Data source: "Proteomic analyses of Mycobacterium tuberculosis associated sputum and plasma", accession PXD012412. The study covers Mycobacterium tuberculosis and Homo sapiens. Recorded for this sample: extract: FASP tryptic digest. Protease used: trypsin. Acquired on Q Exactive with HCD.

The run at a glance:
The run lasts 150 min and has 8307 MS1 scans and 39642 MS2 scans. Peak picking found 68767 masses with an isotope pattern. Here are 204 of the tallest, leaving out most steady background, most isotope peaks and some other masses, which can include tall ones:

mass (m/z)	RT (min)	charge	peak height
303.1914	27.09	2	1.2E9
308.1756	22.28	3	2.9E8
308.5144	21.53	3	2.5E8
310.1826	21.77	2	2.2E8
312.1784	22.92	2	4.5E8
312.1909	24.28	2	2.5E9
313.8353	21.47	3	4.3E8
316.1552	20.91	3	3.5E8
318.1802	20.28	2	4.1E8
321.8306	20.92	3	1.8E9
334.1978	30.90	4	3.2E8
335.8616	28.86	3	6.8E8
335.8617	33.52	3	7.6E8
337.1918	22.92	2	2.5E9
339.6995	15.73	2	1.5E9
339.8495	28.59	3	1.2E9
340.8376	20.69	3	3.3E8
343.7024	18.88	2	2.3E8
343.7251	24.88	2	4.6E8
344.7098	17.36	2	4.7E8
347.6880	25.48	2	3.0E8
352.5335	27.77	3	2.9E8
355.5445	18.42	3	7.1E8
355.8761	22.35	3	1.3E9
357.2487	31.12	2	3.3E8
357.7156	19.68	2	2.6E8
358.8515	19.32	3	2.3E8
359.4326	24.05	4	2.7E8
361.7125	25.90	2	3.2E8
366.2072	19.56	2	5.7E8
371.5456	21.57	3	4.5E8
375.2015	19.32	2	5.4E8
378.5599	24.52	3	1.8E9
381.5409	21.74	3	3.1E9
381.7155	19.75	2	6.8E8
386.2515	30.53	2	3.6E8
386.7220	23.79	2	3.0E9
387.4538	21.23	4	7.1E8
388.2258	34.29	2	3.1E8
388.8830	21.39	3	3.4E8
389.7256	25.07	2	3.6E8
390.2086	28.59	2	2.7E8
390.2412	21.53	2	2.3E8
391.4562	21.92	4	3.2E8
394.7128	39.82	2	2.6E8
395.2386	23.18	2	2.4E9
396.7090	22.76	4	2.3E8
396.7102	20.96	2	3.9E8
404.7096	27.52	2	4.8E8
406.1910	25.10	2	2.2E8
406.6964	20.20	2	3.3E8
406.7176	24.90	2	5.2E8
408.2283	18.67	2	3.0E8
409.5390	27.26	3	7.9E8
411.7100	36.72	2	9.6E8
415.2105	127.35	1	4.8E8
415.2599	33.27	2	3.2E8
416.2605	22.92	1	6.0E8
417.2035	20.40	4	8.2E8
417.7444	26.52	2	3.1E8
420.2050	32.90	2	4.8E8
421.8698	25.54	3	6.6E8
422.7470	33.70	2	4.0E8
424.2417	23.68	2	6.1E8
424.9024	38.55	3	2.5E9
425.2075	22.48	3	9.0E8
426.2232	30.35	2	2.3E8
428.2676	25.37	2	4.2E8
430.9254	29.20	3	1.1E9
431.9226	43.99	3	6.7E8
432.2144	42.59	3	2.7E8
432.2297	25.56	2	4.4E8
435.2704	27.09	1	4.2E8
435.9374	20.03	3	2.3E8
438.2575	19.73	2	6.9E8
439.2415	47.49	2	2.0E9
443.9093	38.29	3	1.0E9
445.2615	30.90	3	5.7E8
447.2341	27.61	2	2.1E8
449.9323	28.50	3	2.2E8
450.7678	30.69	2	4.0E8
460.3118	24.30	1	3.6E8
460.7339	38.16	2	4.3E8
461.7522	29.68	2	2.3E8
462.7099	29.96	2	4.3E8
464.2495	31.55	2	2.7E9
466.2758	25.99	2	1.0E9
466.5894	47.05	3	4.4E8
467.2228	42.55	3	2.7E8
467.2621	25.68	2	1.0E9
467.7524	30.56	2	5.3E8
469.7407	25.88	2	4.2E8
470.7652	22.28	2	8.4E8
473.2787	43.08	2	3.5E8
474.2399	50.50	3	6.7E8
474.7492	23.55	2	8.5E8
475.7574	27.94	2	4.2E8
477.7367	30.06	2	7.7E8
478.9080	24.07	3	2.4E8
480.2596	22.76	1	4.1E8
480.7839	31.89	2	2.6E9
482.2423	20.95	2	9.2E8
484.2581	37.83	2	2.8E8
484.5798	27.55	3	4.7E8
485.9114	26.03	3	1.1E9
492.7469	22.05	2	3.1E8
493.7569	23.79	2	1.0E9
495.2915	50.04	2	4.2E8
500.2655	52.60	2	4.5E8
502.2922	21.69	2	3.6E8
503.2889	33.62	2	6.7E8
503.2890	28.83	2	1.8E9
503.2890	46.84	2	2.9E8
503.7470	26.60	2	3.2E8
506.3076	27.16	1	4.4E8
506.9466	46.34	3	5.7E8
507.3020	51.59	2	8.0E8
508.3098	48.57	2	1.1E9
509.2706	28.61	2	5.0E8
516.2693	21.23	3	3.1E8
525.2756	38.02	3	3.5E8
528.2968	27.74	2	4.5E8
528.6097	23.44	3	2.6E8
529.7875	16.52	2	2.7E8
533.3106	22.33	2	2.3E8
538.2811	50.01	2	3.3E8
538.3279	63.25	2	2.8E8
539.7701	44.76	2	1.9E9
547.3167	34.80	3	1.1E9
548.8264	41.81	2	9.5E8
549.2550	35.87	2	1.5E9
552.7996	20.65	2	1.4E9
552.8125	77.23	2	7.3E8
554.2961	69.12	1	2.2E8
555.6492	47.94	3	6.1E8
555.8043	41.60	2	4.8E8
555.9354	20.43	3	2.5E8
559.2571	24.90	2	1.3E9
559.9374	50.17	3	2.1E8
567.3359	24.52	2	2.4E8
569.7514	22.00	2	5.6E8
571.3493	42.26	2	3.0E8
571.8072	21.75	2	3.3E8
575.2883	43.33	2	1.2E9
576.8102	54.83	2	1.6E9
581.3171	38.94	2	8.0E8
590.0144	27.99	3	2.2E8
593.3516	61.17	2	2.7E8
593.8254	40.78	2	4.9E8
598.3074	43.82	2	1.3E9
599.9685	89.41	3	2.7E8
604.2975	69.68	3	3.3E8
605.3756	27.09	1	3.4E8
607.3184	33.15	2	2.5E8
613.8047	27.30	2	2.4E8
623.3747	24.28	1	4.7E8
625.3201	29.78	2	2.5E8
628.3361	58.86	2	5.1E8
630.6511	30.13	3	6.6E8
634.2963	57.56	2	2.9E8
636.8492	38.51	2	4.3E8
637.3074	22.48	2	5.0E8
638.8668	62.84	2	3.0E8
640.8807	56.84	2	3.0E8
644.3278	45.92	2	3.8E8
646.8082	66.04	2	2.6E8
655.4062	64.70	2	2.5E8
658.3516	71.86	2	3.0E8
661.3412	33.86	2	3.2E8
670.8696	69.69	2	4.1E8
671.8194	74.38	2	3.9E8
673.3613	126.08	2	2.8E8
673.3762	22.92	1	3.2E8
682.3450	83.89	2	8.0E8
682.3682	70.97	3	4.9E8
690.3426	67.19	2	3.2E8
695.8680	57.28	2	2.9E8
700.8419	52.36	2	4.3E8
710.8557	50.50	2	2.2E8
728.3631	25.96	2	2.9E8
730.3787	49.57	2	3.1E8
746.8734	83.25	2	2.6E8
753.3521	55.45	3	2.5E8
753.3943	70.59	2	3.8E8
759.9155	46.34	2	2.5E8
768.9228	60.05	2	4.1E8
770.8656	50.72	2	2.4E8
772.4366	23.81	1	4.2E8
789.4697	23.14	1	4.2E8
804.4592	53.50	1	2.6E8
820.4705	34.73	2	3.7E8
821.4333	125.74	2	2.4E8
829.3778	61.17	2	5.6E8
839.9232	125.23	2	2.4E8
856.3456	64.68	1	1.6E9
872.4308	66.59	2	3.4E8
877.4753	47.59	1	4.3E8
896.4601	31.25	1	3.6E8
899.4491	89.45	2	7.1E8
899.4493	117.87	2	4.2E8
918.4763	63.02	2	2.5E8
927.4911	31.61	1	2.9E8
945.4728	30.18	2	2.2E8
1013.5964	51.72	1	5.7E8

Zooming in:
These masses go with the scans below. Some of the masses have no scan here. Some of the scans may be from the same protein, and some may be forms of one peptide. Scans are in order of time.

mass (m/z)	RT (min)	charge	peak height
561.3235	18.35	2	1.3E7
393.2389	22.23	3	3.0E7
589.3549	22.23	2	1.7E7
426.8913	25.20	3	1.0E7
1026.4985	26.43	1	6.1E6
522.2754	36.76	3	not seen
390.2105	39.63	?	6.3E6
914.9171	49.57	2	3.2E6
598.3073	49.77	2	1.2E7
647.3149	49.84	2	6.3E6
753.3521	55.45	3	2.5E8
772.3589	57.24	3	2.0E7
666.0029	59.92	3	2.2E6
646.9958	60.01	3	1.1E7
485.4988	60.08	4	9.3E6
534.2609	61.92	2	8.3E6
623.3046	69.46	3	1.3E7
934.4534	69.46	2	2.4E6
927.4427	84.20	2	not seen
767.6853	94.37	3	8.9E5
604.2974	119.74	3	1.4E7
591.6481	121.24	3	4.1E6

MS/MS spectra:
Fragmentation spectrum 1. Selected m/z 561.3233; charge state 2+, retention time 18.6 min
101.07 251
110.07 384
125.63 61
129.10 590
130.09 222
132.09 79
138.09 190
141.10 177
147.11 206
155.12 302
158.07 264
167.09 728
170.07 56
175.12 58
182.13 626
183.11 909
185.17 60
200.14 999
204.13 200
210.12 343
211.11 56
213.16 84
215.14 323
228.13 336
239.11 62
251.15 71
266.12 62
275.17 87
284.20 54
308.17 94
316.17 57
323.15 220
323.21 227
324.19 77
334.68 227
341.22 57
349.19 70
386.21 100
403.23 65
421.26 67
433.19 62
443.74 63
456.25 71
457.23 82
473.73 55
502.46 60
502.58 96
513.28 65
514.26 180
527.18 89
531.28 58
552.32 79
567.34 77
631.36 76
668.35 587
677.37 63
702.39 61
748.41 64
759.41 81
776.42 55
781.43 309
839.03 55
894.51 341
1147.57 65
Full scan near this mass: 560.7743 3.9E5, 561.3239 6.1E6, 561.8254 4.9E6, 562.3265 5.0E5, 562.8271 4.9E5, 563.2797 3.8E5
Candidate: none found

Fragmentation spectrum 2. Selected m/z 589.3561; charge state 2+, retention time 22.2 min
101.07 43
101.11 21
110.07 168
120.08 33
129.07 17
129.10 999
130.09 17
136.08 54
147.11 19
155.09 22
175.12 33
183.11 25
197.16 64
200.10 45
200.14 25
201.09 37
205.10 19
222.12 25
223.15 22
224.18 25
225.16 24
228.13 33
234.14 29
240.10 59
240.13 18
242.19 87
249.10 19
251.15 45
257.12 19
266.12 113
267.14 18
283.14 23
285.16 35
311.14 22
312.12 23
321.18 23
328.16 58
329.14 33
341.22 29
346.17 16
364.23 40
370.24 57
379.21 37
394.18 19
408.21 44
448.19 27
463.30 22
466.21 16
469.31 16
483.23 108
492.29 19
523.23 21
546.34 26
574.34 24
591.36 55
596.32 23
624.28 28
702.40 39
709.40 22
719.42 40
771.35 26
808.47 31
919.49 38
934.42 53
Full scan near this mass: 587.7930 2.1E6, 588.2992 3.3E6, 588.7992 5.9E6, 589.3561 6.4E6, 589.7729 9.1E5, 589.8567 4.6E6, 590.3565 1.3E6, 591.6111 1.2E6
Candidate: LKQVLLHQQA
Conf.: confident
Peak identities:
y3	346.17
y4	483.23
y5	596.32
y6	709.40
y7	808.47
b2	242.19
b3	370.24
b4	469.31
y2-H2O	200.10
y2-NH3	201.09
y3-H2O	328.16
y3-NH3	329.14
y4-NH3	466.21
y8-NH3	919.49
b2-H2O	224.18
b2-NH3	225.16
QVL internal	341.22
LLH internal	364.23
LHQ internal	379.21
HQQ internal	394.18
VLLH internal	463.30
LLHQ internal	492.29
immonium Q	101.07
immonium K	101.11
immonium H	110.07

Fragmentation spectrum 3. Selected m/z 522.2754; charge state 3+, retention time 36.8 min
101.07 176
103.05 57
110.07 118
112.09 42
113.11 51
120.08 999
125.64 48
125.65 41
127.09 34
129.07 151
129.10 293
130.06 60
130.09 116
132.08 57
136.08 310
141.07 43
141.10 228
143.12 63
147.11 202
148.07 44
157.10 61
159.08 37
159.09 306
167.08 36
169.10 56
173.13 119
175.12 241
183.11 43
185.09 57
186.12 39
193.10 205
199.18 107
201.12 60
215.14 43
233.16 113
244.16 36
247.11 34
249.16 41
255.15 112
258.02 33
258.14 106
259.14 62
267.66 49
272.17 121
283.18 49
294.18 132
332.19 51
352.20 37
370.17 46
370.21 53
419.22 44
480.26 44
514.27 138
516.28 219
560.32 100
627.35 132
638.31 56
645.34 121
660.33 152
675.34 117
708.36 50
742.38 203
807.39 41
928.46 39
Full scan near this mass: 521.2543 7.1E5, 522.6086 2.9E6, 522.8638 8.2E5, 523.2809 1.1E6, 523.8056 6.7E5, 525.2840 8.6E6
Candidate: SPK(+57.02)FQLFGSPSGQK
Conf.: tentative
Next best: (+57.02)-SPKFQLFGSPSGQK, doubtful
Peak identities for the leading candidate:
y1	147.11
y3	332.19
y4	419.22
y5	516.28
y7	660.33
y8	807.39
b2	185.09
b3	370.21
b4++	259.14
b5	645.34
y1-H2O	129.10
y1-NH3	130.09
y2-NH3	258.14
b2-H2O	167.08
b3-H2O	352.20
a2	157.10
PSGQ internal	370.17
immonium Q	101.07
immonium F	120.08

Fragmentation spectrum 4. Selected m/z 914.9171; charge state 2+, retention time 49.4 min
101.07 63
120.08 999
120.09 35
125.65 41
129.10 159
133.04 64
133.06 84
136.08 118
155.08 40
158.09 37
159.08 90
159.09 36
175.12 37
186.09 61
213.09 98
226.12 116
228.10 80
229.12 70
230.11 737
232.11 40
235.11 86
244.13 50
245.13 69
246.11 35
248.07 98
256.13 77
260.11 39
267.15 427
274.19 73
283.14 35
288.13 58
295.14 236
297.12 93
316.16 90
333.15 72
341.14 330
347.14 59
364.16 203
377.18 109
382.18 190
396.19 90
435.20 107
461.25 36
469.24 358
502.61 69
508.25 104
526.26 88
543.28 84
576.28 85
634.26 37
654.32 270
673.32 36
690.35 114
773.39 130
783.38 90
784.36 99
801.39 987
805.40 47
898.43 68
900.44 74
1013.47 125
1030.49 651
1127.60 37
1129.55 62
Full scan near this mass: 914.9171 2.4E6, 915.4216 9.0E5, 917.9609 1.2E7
Candidate: FFSASC(+57.02)VPGADKGQFPN
Conf.: confident
Peak identities:
y1	133.06
y2	230.11
y3	377.18
y6	690.35
y10	1030.49
y11	1129.55
b2	295.14
b3	382.18
y2-NH3	213.09
y6-NH3	673.32
y10-NH3	1013.47
b3-H2O	364.16
b4-H2O	435.20
a2	267.15
PG internal	155.08
GQ-CO internal	158.09
SA internal	159.08
GQ internal	186.09
PGA internal	226.12
SAS-H2O internal	228.10
C(+57.02)V-CO internal	232.11
FS internal	235.11
FP internal	245.13
SAS internal	246.11
SC(+57.02) internal	248.07
C(+57.02)V internal	260.11
GQF internal	333.15
PGAD internal	341.14
SC(+57.02)V internal	347.14
KGQF internal	461.25
PGADK internal	469.24
PGADKG internal	526.26
immonium Q	101.07
immonium F	120.08
immonium C(cam)	133.04

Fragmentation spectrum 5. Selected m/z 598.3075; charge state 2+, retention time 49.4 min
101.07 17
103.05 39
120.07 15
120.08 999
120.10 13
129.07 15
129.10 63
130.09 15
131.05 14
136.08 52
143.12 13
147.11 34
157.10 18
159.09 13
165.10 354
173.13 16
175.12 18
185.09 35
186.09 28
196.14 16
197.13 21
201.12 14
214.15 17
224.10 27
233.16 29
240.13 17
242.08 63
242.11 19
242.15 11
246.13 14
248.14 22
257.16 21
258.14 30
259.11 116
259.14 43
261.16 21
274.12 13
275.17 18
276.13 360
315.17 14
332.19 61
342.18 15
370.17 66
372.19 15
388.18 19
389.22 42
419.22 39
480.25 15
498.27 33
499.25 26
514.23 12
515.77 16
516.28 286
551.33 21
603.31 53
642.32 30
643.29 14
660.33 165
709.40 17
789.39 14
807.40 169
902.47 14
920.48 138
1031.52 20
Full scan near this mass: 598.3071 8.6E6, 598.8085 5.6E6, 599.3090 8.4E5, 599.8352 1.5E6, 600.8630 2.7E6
Candidate: FQLFGSPSGQK
Conf.: confident
Peak identities:
y1	147.11
y2	275.17
y3	332.19
y4	419.22
y5	516.28
y6	603.31
y7	660.33
y8	807.40
y9	920.48
b2	276.13
b3	389.22
y1-H2O	129.10
y1-NH3	130.09
y2-H2O	257.16
y2-NH3	258.14
y3-NH3	315.17
y5-H2O	498.27
y5-NH3	499.25
y7-H2O	642.32
y8-H2O	789.39
y9-H2O	902.47
y10-NH3	1031.52
y10-H2O++	515.77
b2-NH3	259.11
b3-NH3	372.19
a2	248.14
SP-CO internal	157.10
SP internal	185.09
QL-CO internal	214.15
GSP-H2O internal	224.10
LF-CO internal	233.16
GSP internal	242.11
QL internal	242.15
LF internal	261.16
PSGQ internal	370.17
immonium Q	101.07
immonium F	120.08

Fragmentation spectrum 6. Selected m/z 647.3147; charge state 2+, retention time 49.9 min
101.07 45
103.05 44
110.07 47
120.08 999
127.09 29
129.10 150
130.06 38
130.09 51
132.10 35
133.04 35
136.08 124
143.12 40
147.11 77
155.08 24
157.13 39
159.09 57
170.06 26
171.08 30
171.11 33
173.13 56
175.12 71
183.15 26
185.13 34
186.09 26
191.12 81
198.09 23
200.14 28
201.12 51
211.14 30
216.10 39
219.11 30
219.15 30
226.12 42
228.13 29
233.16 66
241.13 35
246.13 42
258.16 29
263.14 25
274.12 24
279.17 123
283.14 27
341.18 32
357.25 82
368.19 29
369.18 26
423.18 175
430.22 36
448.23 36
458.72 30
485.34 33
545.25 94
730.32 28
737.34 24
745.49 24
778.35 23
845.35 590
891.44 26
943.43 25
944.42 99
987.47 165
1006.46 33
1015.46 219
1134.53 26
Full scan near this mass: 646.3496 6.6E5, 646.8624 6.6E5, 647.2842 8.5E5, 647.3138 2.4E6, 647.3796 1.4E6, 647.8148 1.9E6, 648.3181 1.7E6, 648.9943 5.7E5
Candidate: C(+57.02)LRDGAGDVAFI
Conf.: confident
Peak identities:
y1	132.10
y2	279.17
b2	274.12
b3	430.22
b4	545.25
b7	730.32
b8	845.35
b8++	423.18
b9	944.42
b10	1015.46
a1	133.04
a2	246.13
a10	987.47
VA-CO internal	143.12
VA internal	171.11
GAG internal	186.09
AF-CO internal	191.12
AF internal	219.11
immonium F	120.08

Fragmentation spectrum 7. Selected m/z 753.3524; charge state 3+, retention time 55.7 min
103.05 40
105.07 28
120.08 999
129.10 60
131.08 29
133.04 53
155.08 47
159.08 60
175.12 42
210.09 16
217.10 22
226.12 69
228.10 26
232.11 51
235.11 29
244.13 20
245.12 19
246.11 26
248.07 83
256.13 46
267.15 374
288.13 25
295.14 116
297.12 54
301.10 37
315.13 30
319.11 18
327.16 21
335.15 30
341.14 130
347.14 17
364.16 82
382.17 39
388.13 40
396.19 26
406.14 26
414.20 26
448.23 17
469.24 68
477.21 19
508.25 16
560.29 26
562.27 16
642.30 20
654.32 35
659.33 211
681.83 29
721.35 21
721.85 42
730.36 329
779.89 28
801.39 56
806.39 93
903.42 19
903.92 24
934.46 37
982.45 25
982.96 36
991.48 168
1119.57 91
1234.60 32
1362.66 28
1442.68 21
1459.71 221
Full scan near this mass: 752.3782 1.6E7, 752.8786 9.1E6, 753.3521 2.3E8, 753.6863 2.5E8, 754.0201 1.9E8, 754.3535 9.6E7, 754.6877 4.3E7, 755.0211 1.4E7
Against scan 4, this peptide measures about 429.22 Da heavier. Recurring here: scan 4's b2 and b3. Shifted by that mass: scan 4's y1 to 562.27 (y4 here), y2 to 659.33 (y5 here), y3 to 806.39 (y6 here), y6 to 1119.57 (y9 here), y10 to 1459.71 (y13 here).
Candidate: FFSASC(+57.02)VPGADKGQFPNLC(+57.02)R
Conf.: confident
Peak identities:
y1	175.12
y2	335.15
y3	448.23
y4	562.27
y5	659.33
y6	806.39
y7	934.46
y8	991.48
y9	1119.57
y9++	560.29
y10	1234.60
y12	1362.66
y12++	681.83
y13	1459.71
y13++	730.36
y14++	779.89
y16++	903.42
y18++	982.45
b2	295.14
b3	382.17
y5-NH3	642.30
y13-NH3	1442.68
y13-H2O++	721.35
y13-NH3++	721.85
b3-H2O	364.16
a2	267.15
SA-CO internal	131.08
PG internal	155.08
SA internal	159.08
FS-H2O internal	217.10
PGA internal	226.12
SAS-H2O internal	228.10
FS internal	235.11
DK internal	244.13
SAS internal	246.11
SC(+57.02) internal	248.07
ASC(+57.02)-H2O internal	301.10
ASC(+57.02) internal	319.11
PGAD internal	341.14
SC(+57.02)V internal	347.14
SASC(+57.02) internal	406.14
PGADK internal	469.24
immonium F	120.08
immonium C(cam)	133.04
y16++ isotope	903.92
y18++ isotope	982.96

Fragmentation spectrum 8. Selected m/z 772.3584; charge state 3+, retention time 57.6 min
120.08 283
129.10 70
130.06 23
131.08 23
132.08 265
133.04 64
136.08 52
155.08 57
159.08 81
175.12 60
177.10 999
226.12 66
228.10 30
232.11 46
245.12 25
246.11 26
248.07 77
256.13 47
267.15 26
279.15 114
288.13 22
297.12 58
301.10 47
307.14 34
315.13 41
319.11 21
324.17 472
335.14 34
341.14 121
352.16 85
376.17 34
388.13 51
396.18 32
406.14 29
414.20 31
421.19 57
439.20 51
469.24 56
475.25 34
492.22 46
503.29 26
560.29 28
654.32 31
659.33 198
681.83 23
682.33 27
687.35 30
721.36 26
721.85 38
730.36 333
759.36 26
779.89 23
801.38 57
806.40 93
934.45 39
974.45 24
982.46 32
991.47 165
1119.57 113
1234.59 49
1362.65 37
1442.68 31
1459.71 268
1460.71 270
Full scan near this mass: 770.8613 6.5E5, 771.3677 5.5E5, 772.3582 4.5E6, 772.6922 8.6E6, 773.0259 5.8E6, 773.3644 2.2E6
Compared with scan 7, the neutral mass is about 57.02 Da heavier. Shared peaks include scan 7's y9++, y10, y12, y12++, y13, y13++, y14++ and y18++. Shifted by that mass: that scan's b2 to 352.16, b3 to 439.20.
Candidate: (+57.02)-FFSASC(+57.02)VPGADKGQFPNLC(+57.02)R
Conf.: leaning
Peak identities:
y1	175.12
y5	659.33
y6	806.40
y7	934.45
y8	991.47
y9	1119.57
y9++	560.29
y10	1234.59
y12	1362.65
y12++	681.83
y13	1459.71
y13++	730.36
y14++	779.89
y18++	982.46
b2	352.16
b3	439.20
y8-NH3	974.45
y13-NH3	1442.68
y13-H2O++	721.36
y13-NH3++	721.85
b3-H2O	421.19
b4-H2O	492.22
a1	177.10
a2	324.17
SA-CO internal	131.08
PG internal	155.08
SA internal	159.08
PGA internal	226.12
SAS-H2O internal	228.10
SAS internal	246.11
SC(+57.02) internal	248.07
ASC(+57.02)-H2O internal	301.10
ASC(+57.02) internal	319.11
PGAD internal	341.14
SASC(+57.02) internal	406.14
PGADK internal	469.24
immonium F	120.08
immonium C(cam)	133.04
y12++ isotope	682.33
y13 isotope	1460.71

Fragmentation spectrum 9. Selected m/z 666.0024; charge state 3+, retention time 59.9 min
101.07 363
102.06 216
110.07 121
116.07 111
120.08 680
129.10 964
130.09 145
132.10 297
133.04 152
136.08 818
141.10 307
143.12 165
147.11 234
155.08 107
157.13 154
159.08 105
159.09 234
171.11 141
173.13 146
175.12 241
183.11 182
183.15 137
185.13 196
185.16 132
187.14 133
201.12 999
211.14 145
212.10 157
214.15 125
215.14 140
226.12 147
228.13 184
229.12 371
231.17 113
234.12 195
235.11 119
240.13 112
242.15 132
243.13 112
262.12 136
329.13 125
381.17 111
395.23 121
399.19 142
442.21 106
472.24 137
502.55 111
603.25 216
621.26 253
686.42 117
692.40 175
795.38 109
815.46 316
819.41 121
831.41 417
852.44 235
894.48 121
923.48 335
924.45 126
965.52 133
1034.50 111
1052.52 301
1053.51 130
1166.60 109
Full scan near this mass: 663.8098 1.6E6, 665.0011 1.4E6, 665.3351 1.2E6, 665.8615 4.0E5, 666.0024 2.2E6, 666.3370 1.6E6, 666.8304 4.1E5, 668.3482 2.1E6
Candidate: (+57.02)-KC(+57.02)STSPLLEAC(+57.02)EFLRK
Conf.: doubtful
Next best: K(+57.02)C(+57.02)STSPLLEAC(+57.02)EFLRK, doubtful
Peak identities for the leading candidate:
y1	147.11
y5	692.40
y6	852.44
y7	923.48
y8	1052.52
b5	621.26
b7	831.41
y1-H2O	129.10
y1-NH3	130.09
y8-H2O	1034.50
b2-NH3	329.13
b5-H2O	603.25
immonium E	102.06
immonium F	120.08
immonium C(cam)	133.04

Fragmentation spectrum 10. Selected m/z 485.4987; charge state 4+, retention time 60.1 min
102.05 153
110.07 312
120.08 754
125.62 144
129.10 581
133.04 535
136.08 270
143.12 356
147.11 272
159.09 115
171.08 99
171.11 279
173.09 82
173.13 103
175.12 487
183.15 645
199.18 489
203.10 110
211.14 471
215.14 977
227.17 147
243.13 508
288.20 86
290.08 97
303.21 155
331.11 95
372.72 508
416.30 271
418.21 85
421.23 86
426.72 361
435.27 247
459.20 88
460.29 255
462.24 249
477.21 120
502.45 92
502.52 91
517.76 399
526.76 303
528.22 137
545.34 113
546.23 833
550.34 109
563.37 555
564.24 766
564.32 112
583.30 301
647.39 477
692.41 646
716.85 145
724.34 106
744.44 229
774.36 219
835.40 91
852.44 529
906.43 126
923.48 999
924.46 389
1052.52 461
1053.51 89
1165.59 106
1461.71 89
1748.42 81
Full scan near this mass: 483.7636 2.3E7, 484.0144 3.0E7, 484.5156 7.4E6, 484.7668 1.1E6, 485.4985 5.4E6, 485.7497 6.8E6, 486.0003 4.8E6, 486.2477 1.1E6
Candidate: KC(+57.02)STSPLLEAC(+57.02)EFLRK
Conf.: confident
Peak identities:
y1	147.11
y2	303.21
y3	416.30
y4	563.37
y5	692.41
y6	852.44
y6++	426.72
y7	923.48
y7++	462.24
y8	1052.52
y8++	526.76
y9++	583.30
b4	477.21
b5	564.24
y1-H2O	129.10
y6-NH3++	418.21
y8-H2O++	517.76
b4-H2O	459.20
b5-H2O	546.23
PL-CO internal	183.15
LL-CO internal	199.18
PL internal	211.14
LE-CO internal	215.14
LL internal	227.17
LE internal	243.13
C(+57.02)E internal	290.08
immonium E	102.05
immonium F	120.08
immonium C(cam)	133.04

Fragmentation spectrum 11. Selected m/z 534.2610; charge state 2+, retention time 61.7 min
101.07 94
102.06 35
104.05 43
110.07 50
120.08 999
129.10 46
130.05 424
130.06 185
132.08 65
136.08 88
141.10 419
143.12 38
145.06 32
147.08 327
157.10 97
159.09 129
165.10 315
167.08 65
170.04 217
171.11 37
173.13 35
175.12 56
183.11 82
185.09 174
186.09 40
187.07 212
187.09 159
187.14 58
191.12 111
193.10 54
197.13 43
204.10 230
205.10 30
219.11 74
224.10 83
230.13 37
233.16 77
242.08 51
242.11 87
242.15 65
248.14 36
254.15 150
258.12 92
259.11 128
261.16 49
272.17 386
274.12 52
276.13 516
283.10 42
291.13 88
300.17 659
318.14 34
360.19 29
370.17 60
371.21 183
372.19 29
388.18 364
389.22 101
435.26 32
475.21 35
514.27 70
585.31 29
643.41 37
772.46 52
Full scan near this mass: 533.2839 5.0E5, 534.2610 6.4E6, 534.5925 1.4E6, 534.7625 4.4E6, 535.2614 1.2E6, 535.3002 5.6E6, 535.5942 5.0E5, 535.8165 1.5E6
Relative to scan 5, this peptide measures about 128.09 Da lighter. Recurring here: that scan's b2 and b3. Shifted by that mass: that scan's y2 to 147.08 (y1 here), y3 to 204.10 (y2 here), y4 to 291.13 (y3 here), y5 to 388.18 (y4 here), y6 to 475.21 (y5 here).
Candidate: FQLFGSPSGQ
Conf.: confident
Peak identities:
y1	147.08
y2	204.10
y3	291.13
y4	388.18
y5	475.21
b2	276.13
b3	389.22
y1-NH3	130.05
y2-H2O	186.09
y2-NH3	187.07
y4-H2O	370.17
b2-H2O	258.12
b2-NH3	259.11
b3-H2O	371.21
b3-NH3	372.19
a2	248.14
GS internal	145.06
SP-CO internal	157.10
SP-H2O internal	167.08
SP internal	185.09
FG internal	205.10
GSP-H2O internal	224.10
LF-CO internal	233.16
GSP internal	242.11
QL internal	242.15
LF internal	261.16
immonium Q	101.07
immonium F	120.08

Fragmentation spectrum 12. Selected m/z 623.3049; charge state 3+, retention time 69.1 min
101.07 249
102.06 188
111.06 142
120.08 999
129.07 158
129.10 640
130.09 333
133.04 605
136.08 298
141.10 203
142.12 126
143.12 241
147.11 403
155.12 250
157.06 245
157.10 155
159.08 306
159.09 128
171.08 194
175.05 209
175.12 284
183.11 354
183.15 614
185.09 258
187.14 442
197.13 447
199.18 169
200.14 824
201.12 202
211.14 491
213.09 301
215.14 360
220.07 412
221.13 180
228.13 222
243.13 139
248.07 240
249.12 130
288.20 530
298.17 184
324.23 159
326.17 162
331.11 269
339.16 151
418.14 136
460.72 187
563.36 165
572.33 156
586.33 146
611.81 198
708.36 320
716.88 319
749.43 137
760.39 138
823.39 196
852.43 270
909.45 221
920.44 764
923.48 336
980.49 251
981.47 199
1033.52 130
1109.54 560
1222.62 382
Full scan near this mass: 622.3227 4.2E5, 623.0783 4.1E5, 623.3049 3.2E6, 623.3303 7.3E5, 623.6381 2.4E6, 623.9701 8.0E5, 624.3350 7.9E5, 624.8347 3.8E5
Candidate: C(+57.02)STSPLLEAC(+57.02)E(+57.02)FLRK
Conf.: leaning
Peak identities:
y1	147.11
y4	563.36
y5	749.43
y6	909.45
y7	980.49
y8	1109.54
y9	1222.62
y9++	611.81
y11++	716.88
y12++	760.39
b2	248.07
y1-H2O	129.10
y1-NH3	130.09
y3-NH3++	200.14
y11-NH3++	708.36
b3-H2O	331.11
b4-H2O	418.14
a1	133.04
a2	220.07
SPL internal	298.17
PLL internal	324.23
immonium E	102.06
immonium F	120.08

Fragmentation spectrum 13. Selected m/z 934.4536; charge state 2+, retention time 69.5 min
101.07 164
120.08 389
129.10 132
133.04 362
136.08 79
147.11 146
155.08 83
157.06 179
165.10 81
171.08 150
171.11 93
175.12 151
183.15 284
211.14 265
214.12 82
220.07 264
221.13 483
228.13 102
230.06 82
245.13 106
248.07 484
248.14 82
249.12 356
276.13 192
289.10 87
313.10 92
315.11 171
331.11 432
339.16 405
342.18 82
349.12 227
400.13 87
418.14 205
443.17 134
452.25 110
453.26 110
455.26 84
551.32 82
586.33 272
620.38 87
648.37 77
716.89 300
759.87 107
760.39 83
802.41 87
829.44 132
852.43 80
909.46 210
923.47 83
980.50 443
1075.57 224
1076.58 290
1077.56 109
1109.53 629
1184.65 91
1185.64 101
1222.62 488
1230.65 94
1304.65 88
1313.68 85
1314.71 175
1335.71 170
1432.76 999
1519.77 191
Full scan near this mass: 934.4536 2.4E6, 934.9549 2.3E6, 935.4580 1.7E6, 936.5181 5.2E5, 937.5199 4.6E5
Candidate: C(+57.02)STSPLLEAC(+57.02)E(+57.02)FLRK
Conf.: tentative
Peak identities:
y1	147.11
y6	909.46
y7	980.50
y8	1109.53
y9	1222.62
y10	1335.71
y11	1432.76
y11++	716.89
y12++	760.39
b2	248.07
b3	349.12
y1-H2O	129.10
y13-NH3++	802.41
b2-H2O	230.06
b3-H2O	331.11
b4-H2O	418.14
a1	133.04
a2	220.07
PL-CO internal	183.15
PL internal	211.14
immonium F	120.08

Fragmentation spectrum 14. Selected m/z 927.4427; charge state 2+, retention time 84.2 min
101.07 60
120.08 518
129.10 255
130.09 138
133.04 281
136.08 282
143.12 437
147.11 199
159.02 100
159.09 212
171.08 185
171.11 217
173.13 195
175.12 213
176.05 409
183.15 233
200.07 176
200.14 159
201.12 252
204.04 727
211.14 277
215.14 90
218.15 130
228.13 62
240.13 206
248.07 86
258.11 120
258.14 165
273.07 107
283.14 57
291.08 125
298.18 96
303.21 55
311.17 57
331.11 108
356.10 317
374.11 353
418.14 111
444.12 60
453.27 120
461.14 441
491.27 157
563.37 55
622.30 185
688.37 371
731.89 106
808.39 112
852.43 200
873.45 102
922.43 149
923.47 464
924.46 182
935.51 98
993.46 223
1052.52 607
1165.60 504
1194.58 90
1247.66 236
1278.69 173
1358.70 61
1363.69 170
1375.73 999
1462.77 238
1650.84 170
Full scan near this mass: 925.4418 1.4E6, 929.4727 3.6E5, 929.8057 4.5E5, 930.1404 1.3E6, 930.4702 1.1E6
Compared with scan 10, this peptide measures about 85.09 Da lighter. Shared peaks include that scan's y1, y2, y4, y6, y7 and y8.
Candidate: (+43.01)-C(+57.02)STSPLLEAC(+57.02)EFLRK
Conf.: fairly confident
Peak identities:
y1	147.11
y2	303.21
y4	563.37
y6	852.43
y7	923.47
y8	1052.52
y9	1165.60
y10	1278.69
y11	1375.73
y11++	688.37
y12	1462.77
y12++	731.89
y14	1650.84
b1	204.04
b2	291.08
y1-H2O	129.10
y1-NH3	130.09
y11-NH3	1358.70
b2-H2O	273.07
b3-H2O	374.11
b4-H2O	461.14
a1	176.05
PL-CO internal	183.15
PL internal	211.14
SPL internal	298.18
PLLE internal	453.27
immonium F	120.08
immonium C(cam)	133.04

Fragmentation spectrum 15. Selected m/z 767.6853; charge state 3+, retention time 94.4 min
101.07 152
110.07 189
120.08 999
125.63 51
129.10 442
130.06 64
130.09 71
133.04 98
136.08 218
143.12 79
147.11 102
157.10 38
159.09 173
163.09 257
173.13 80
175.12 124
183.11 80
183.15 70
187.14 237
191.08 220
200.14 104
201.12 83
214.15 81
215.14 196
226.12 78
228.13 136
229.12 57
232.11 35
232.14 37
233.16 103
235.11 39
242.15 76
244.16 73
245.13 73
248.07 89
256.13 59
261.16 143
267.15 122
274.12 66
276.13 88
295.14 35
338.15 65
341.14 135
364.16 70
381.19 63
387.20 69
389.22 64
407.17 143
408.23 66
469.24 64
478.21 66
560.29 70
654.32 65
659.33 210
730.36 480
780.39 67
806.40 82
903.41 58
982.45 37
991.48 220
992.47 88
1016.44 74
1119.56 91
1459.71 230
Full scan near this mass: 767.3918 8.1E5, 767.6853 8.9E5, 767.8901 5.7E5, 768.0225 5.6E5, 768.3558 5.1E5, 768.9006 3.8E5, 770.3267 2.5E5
Candidate: (+43.01)-FFSASC(+57.02)VPGADKGQFPNLC(+57.02)R
Conf.: tentative
Peak identities:
y1	175.12
y5	659.33
y6	806.40
y8	991.48
y9	1119.56
y9++	560.29
y13	1459.71
y13++	730.36
y16++	903.41
y18++	982.45
b1	191.08
b2	338.15
b3-H2O	407.17
b4-H2O	478.21
a1	163.09
NL-CO internal	200.14
PGA internal	226.12
NL internal	228.13
FS internal	235.11
FP internal	245.13
SC(+57.02) internal	248.07
LC(+57.02) internal	274.12
QF internal	276.13
PGAD internal	341.14
PGADK internal	469.24
immonium Q	101.07
immonium F	120.08
immonium C(cam)	133.04

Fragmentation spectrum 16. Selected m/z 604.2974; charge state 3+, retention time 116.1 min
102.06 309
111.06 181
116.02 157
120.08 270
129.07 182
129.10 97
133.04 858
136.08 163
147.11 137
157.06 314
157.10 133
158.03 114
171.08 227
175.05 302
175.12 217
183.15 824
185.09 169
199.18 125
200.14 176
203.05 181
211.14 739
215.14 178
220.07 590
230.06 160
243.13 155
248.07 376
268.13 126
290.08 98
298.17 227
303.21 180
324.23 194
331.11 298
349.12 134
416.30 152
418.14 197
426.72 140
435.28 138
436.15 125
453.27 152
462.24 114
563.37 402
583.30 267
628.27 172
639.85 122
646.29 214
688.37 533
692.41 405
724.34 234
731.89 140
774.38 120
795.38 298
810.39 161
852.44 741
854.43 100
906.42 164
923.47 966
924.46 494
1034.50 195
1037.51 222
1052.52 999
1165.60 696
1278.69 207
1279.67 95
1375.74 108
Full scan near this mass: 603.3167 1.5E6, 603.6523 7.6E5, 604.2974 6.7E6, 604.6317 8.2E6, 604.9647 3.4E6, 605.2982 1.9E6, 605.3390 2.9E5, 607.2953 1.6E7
Compared with scan 14, the neutral mass is about 43.00 Da lighter. Shared peaks include scan 14's y6, y7, y8, y9, y10, y11, y11++ and y12++. Moved by the same mass: scan 14's b2 to 248.07.
Candidate: C(+57.02)STSPLLEAC(+57.02)EFLRK
Conf.: confident
Peak identities:
y1	147.11
y2	303.21
y3	416.30
y4	563.37
y5	692.41
y6	852.44
y6++	426.72
y7	923.47
y7++	462.24
y8	1052.52
y9	1165.60
y9++	583.30
y10	1278.69
y10++	639.85
y11	1375.74
y11++	688.37
y12++	731.89
b2	248.07
b3	349.12
b4	436.15
b6	646.29
y1-H2O	129.10
y3-NH3++	200.14
y8-H2O	1034.50
b2-H2O	230.06
b3-H2O	331.11
b4-H2O	418.14
b6-H2O	628.27
a1	133.04
a2	220.07
SP-CO internal	157.10
PL-CO internal	183.15
SP internal	185.09
PL internal	211.14
LE-CO internal	215.14
LE internal	243.13
C(+57.02)E internal	290.08
SPL internal	298.17
PLL internal	324.23
PLLE internal	453.27
immonium E	102.06
immonium F	120.08

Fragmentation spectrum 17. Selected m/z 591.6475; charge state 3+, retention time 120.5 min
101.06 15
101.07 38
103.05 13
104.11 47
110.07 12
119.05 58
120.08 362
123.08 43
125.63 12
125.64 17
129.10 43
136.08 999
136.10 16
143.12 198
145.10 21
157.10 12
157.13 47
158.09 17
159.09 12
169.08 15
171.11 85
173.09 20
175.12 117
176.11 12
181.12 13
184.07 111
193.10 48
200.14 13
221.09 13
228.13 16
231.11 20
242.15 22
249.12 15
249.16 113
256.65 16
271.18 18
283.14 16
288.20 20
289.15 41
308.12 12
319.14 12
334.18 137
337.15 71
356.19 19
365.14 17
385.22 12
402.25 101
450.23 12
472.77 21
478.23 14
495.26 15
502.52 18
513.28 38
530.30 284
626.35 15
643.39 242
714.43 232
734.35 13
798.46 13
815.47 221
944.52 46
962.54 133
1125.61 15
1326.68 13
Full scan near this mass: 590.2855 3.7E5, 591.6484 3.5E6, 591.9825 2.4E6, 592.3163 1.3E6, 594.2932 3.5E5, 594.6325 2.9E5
Candidate: GLYLGSGYFTAIQNLR
Conf.: confident
Peak identities:
y1	175.12
y2	288.20
y3	402.25
y4	530.30
y5	643.39
y6	714.43
y7	815.47
y8	962.54
y9	1125.61
y12	1326.68
b2	171.11
b3	334.18
y1-NH3	158.09
y2-NH3	271.18
y3-NH3	385.22
y4-NH3	513.28
y8-H2O++	472.77
a2	143.12
TA-CO internal	145.10
TA internal	173.09
GY-CO internal	193.10
NL-CO internal	200.14
GY internal	221.09
NL internal	228.13
FT-H2O internal	231.11
IQ internal	242.15
FT internal	249.12
SGY internal	308.12
IQN internal	356.19
GSGY internal	365.14
immonium Q	101.07
immonium F	120.08
immonium Y	136.08

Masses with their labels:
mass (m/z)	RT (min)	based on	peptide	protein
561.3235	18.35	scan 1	unknown	-
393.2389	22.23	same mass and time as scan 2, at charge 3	LKQVLLHQQA	LTF
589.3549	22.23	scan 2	LKQVLLHQQA	LTF
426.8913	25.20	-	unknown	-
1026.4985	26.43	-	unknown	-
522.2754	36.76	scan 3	SPK(+57.02)FQLFGSPSGQK (site uncertain)	LTF
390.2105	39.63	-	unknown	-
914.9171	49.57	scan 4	FFSASC(+57.02)VPGADKGQFPN	LTF
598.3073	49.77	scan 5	FQLFGSPSGQK	LTF
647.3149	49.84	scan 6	C(+57.02)LRDGAGDVAFI	LTF
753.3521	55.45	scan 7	FFSASC(+57.02)VPGADKGQFPNLC(+57.02)R	LTF
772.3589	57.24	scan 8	(+57.02)-FFSASC(+57.02)VPGADKGQFPNLC(+57.02)R (uncertain)	LTF, if the peptide is right
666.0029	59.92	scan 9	(+57.02)-KC(+57.02)STSPLLEAC(+57.02)EFLRK (only a guess)	LTF, if the peptide is right
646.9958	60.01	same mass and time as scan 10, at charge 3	KC(+57.02)STSPLLEAC(+57.02)EFLRK	LTF
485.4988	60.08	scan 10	KC(+57.02)STSPLLEAC(+57.02)EFLRK	LTF
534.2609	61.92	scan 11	FQLFGSPSGQ	LTF
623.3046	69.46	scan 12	C(+57.02)STSPLLEAC(+57.02)E(+57.02)FLRK (uncertain)	LTF, if the peptide is right
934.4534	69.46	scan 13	C(+57.02)STSPLLEAC(+57.02)E(+57.02)FLRK (only a guess)	LTF, if the peptide is right
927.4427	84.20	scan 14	(+43.01)-C(+57.02)STSPLLEAC(+57.02)EFLRK	LTF
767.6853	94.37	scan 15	(+43.01)-FFSASC(+57.02)VPGADKGQFPNLC(+57.02)R (only a guess)	LTF, if the peptide is right
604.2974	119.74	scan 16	C(+57.02)STSPLLEAC(+57.02)EFLRK	LTF
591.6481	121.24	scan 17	GLYLGSGYFTAIQNLR	LTF

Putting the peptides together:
- Scans 2, 3, 4, 5, 6, 7, 10, 11, 14, 16 and 17: 10 peptides of Lactotransferrin (LTF, P02788). These scans cover residues 171-190, 217-228, 302-315, 336-351, 628-637 and 695-710 of its 710 residues. Scans 8, 9, 12, 13 and 15 may belong here too.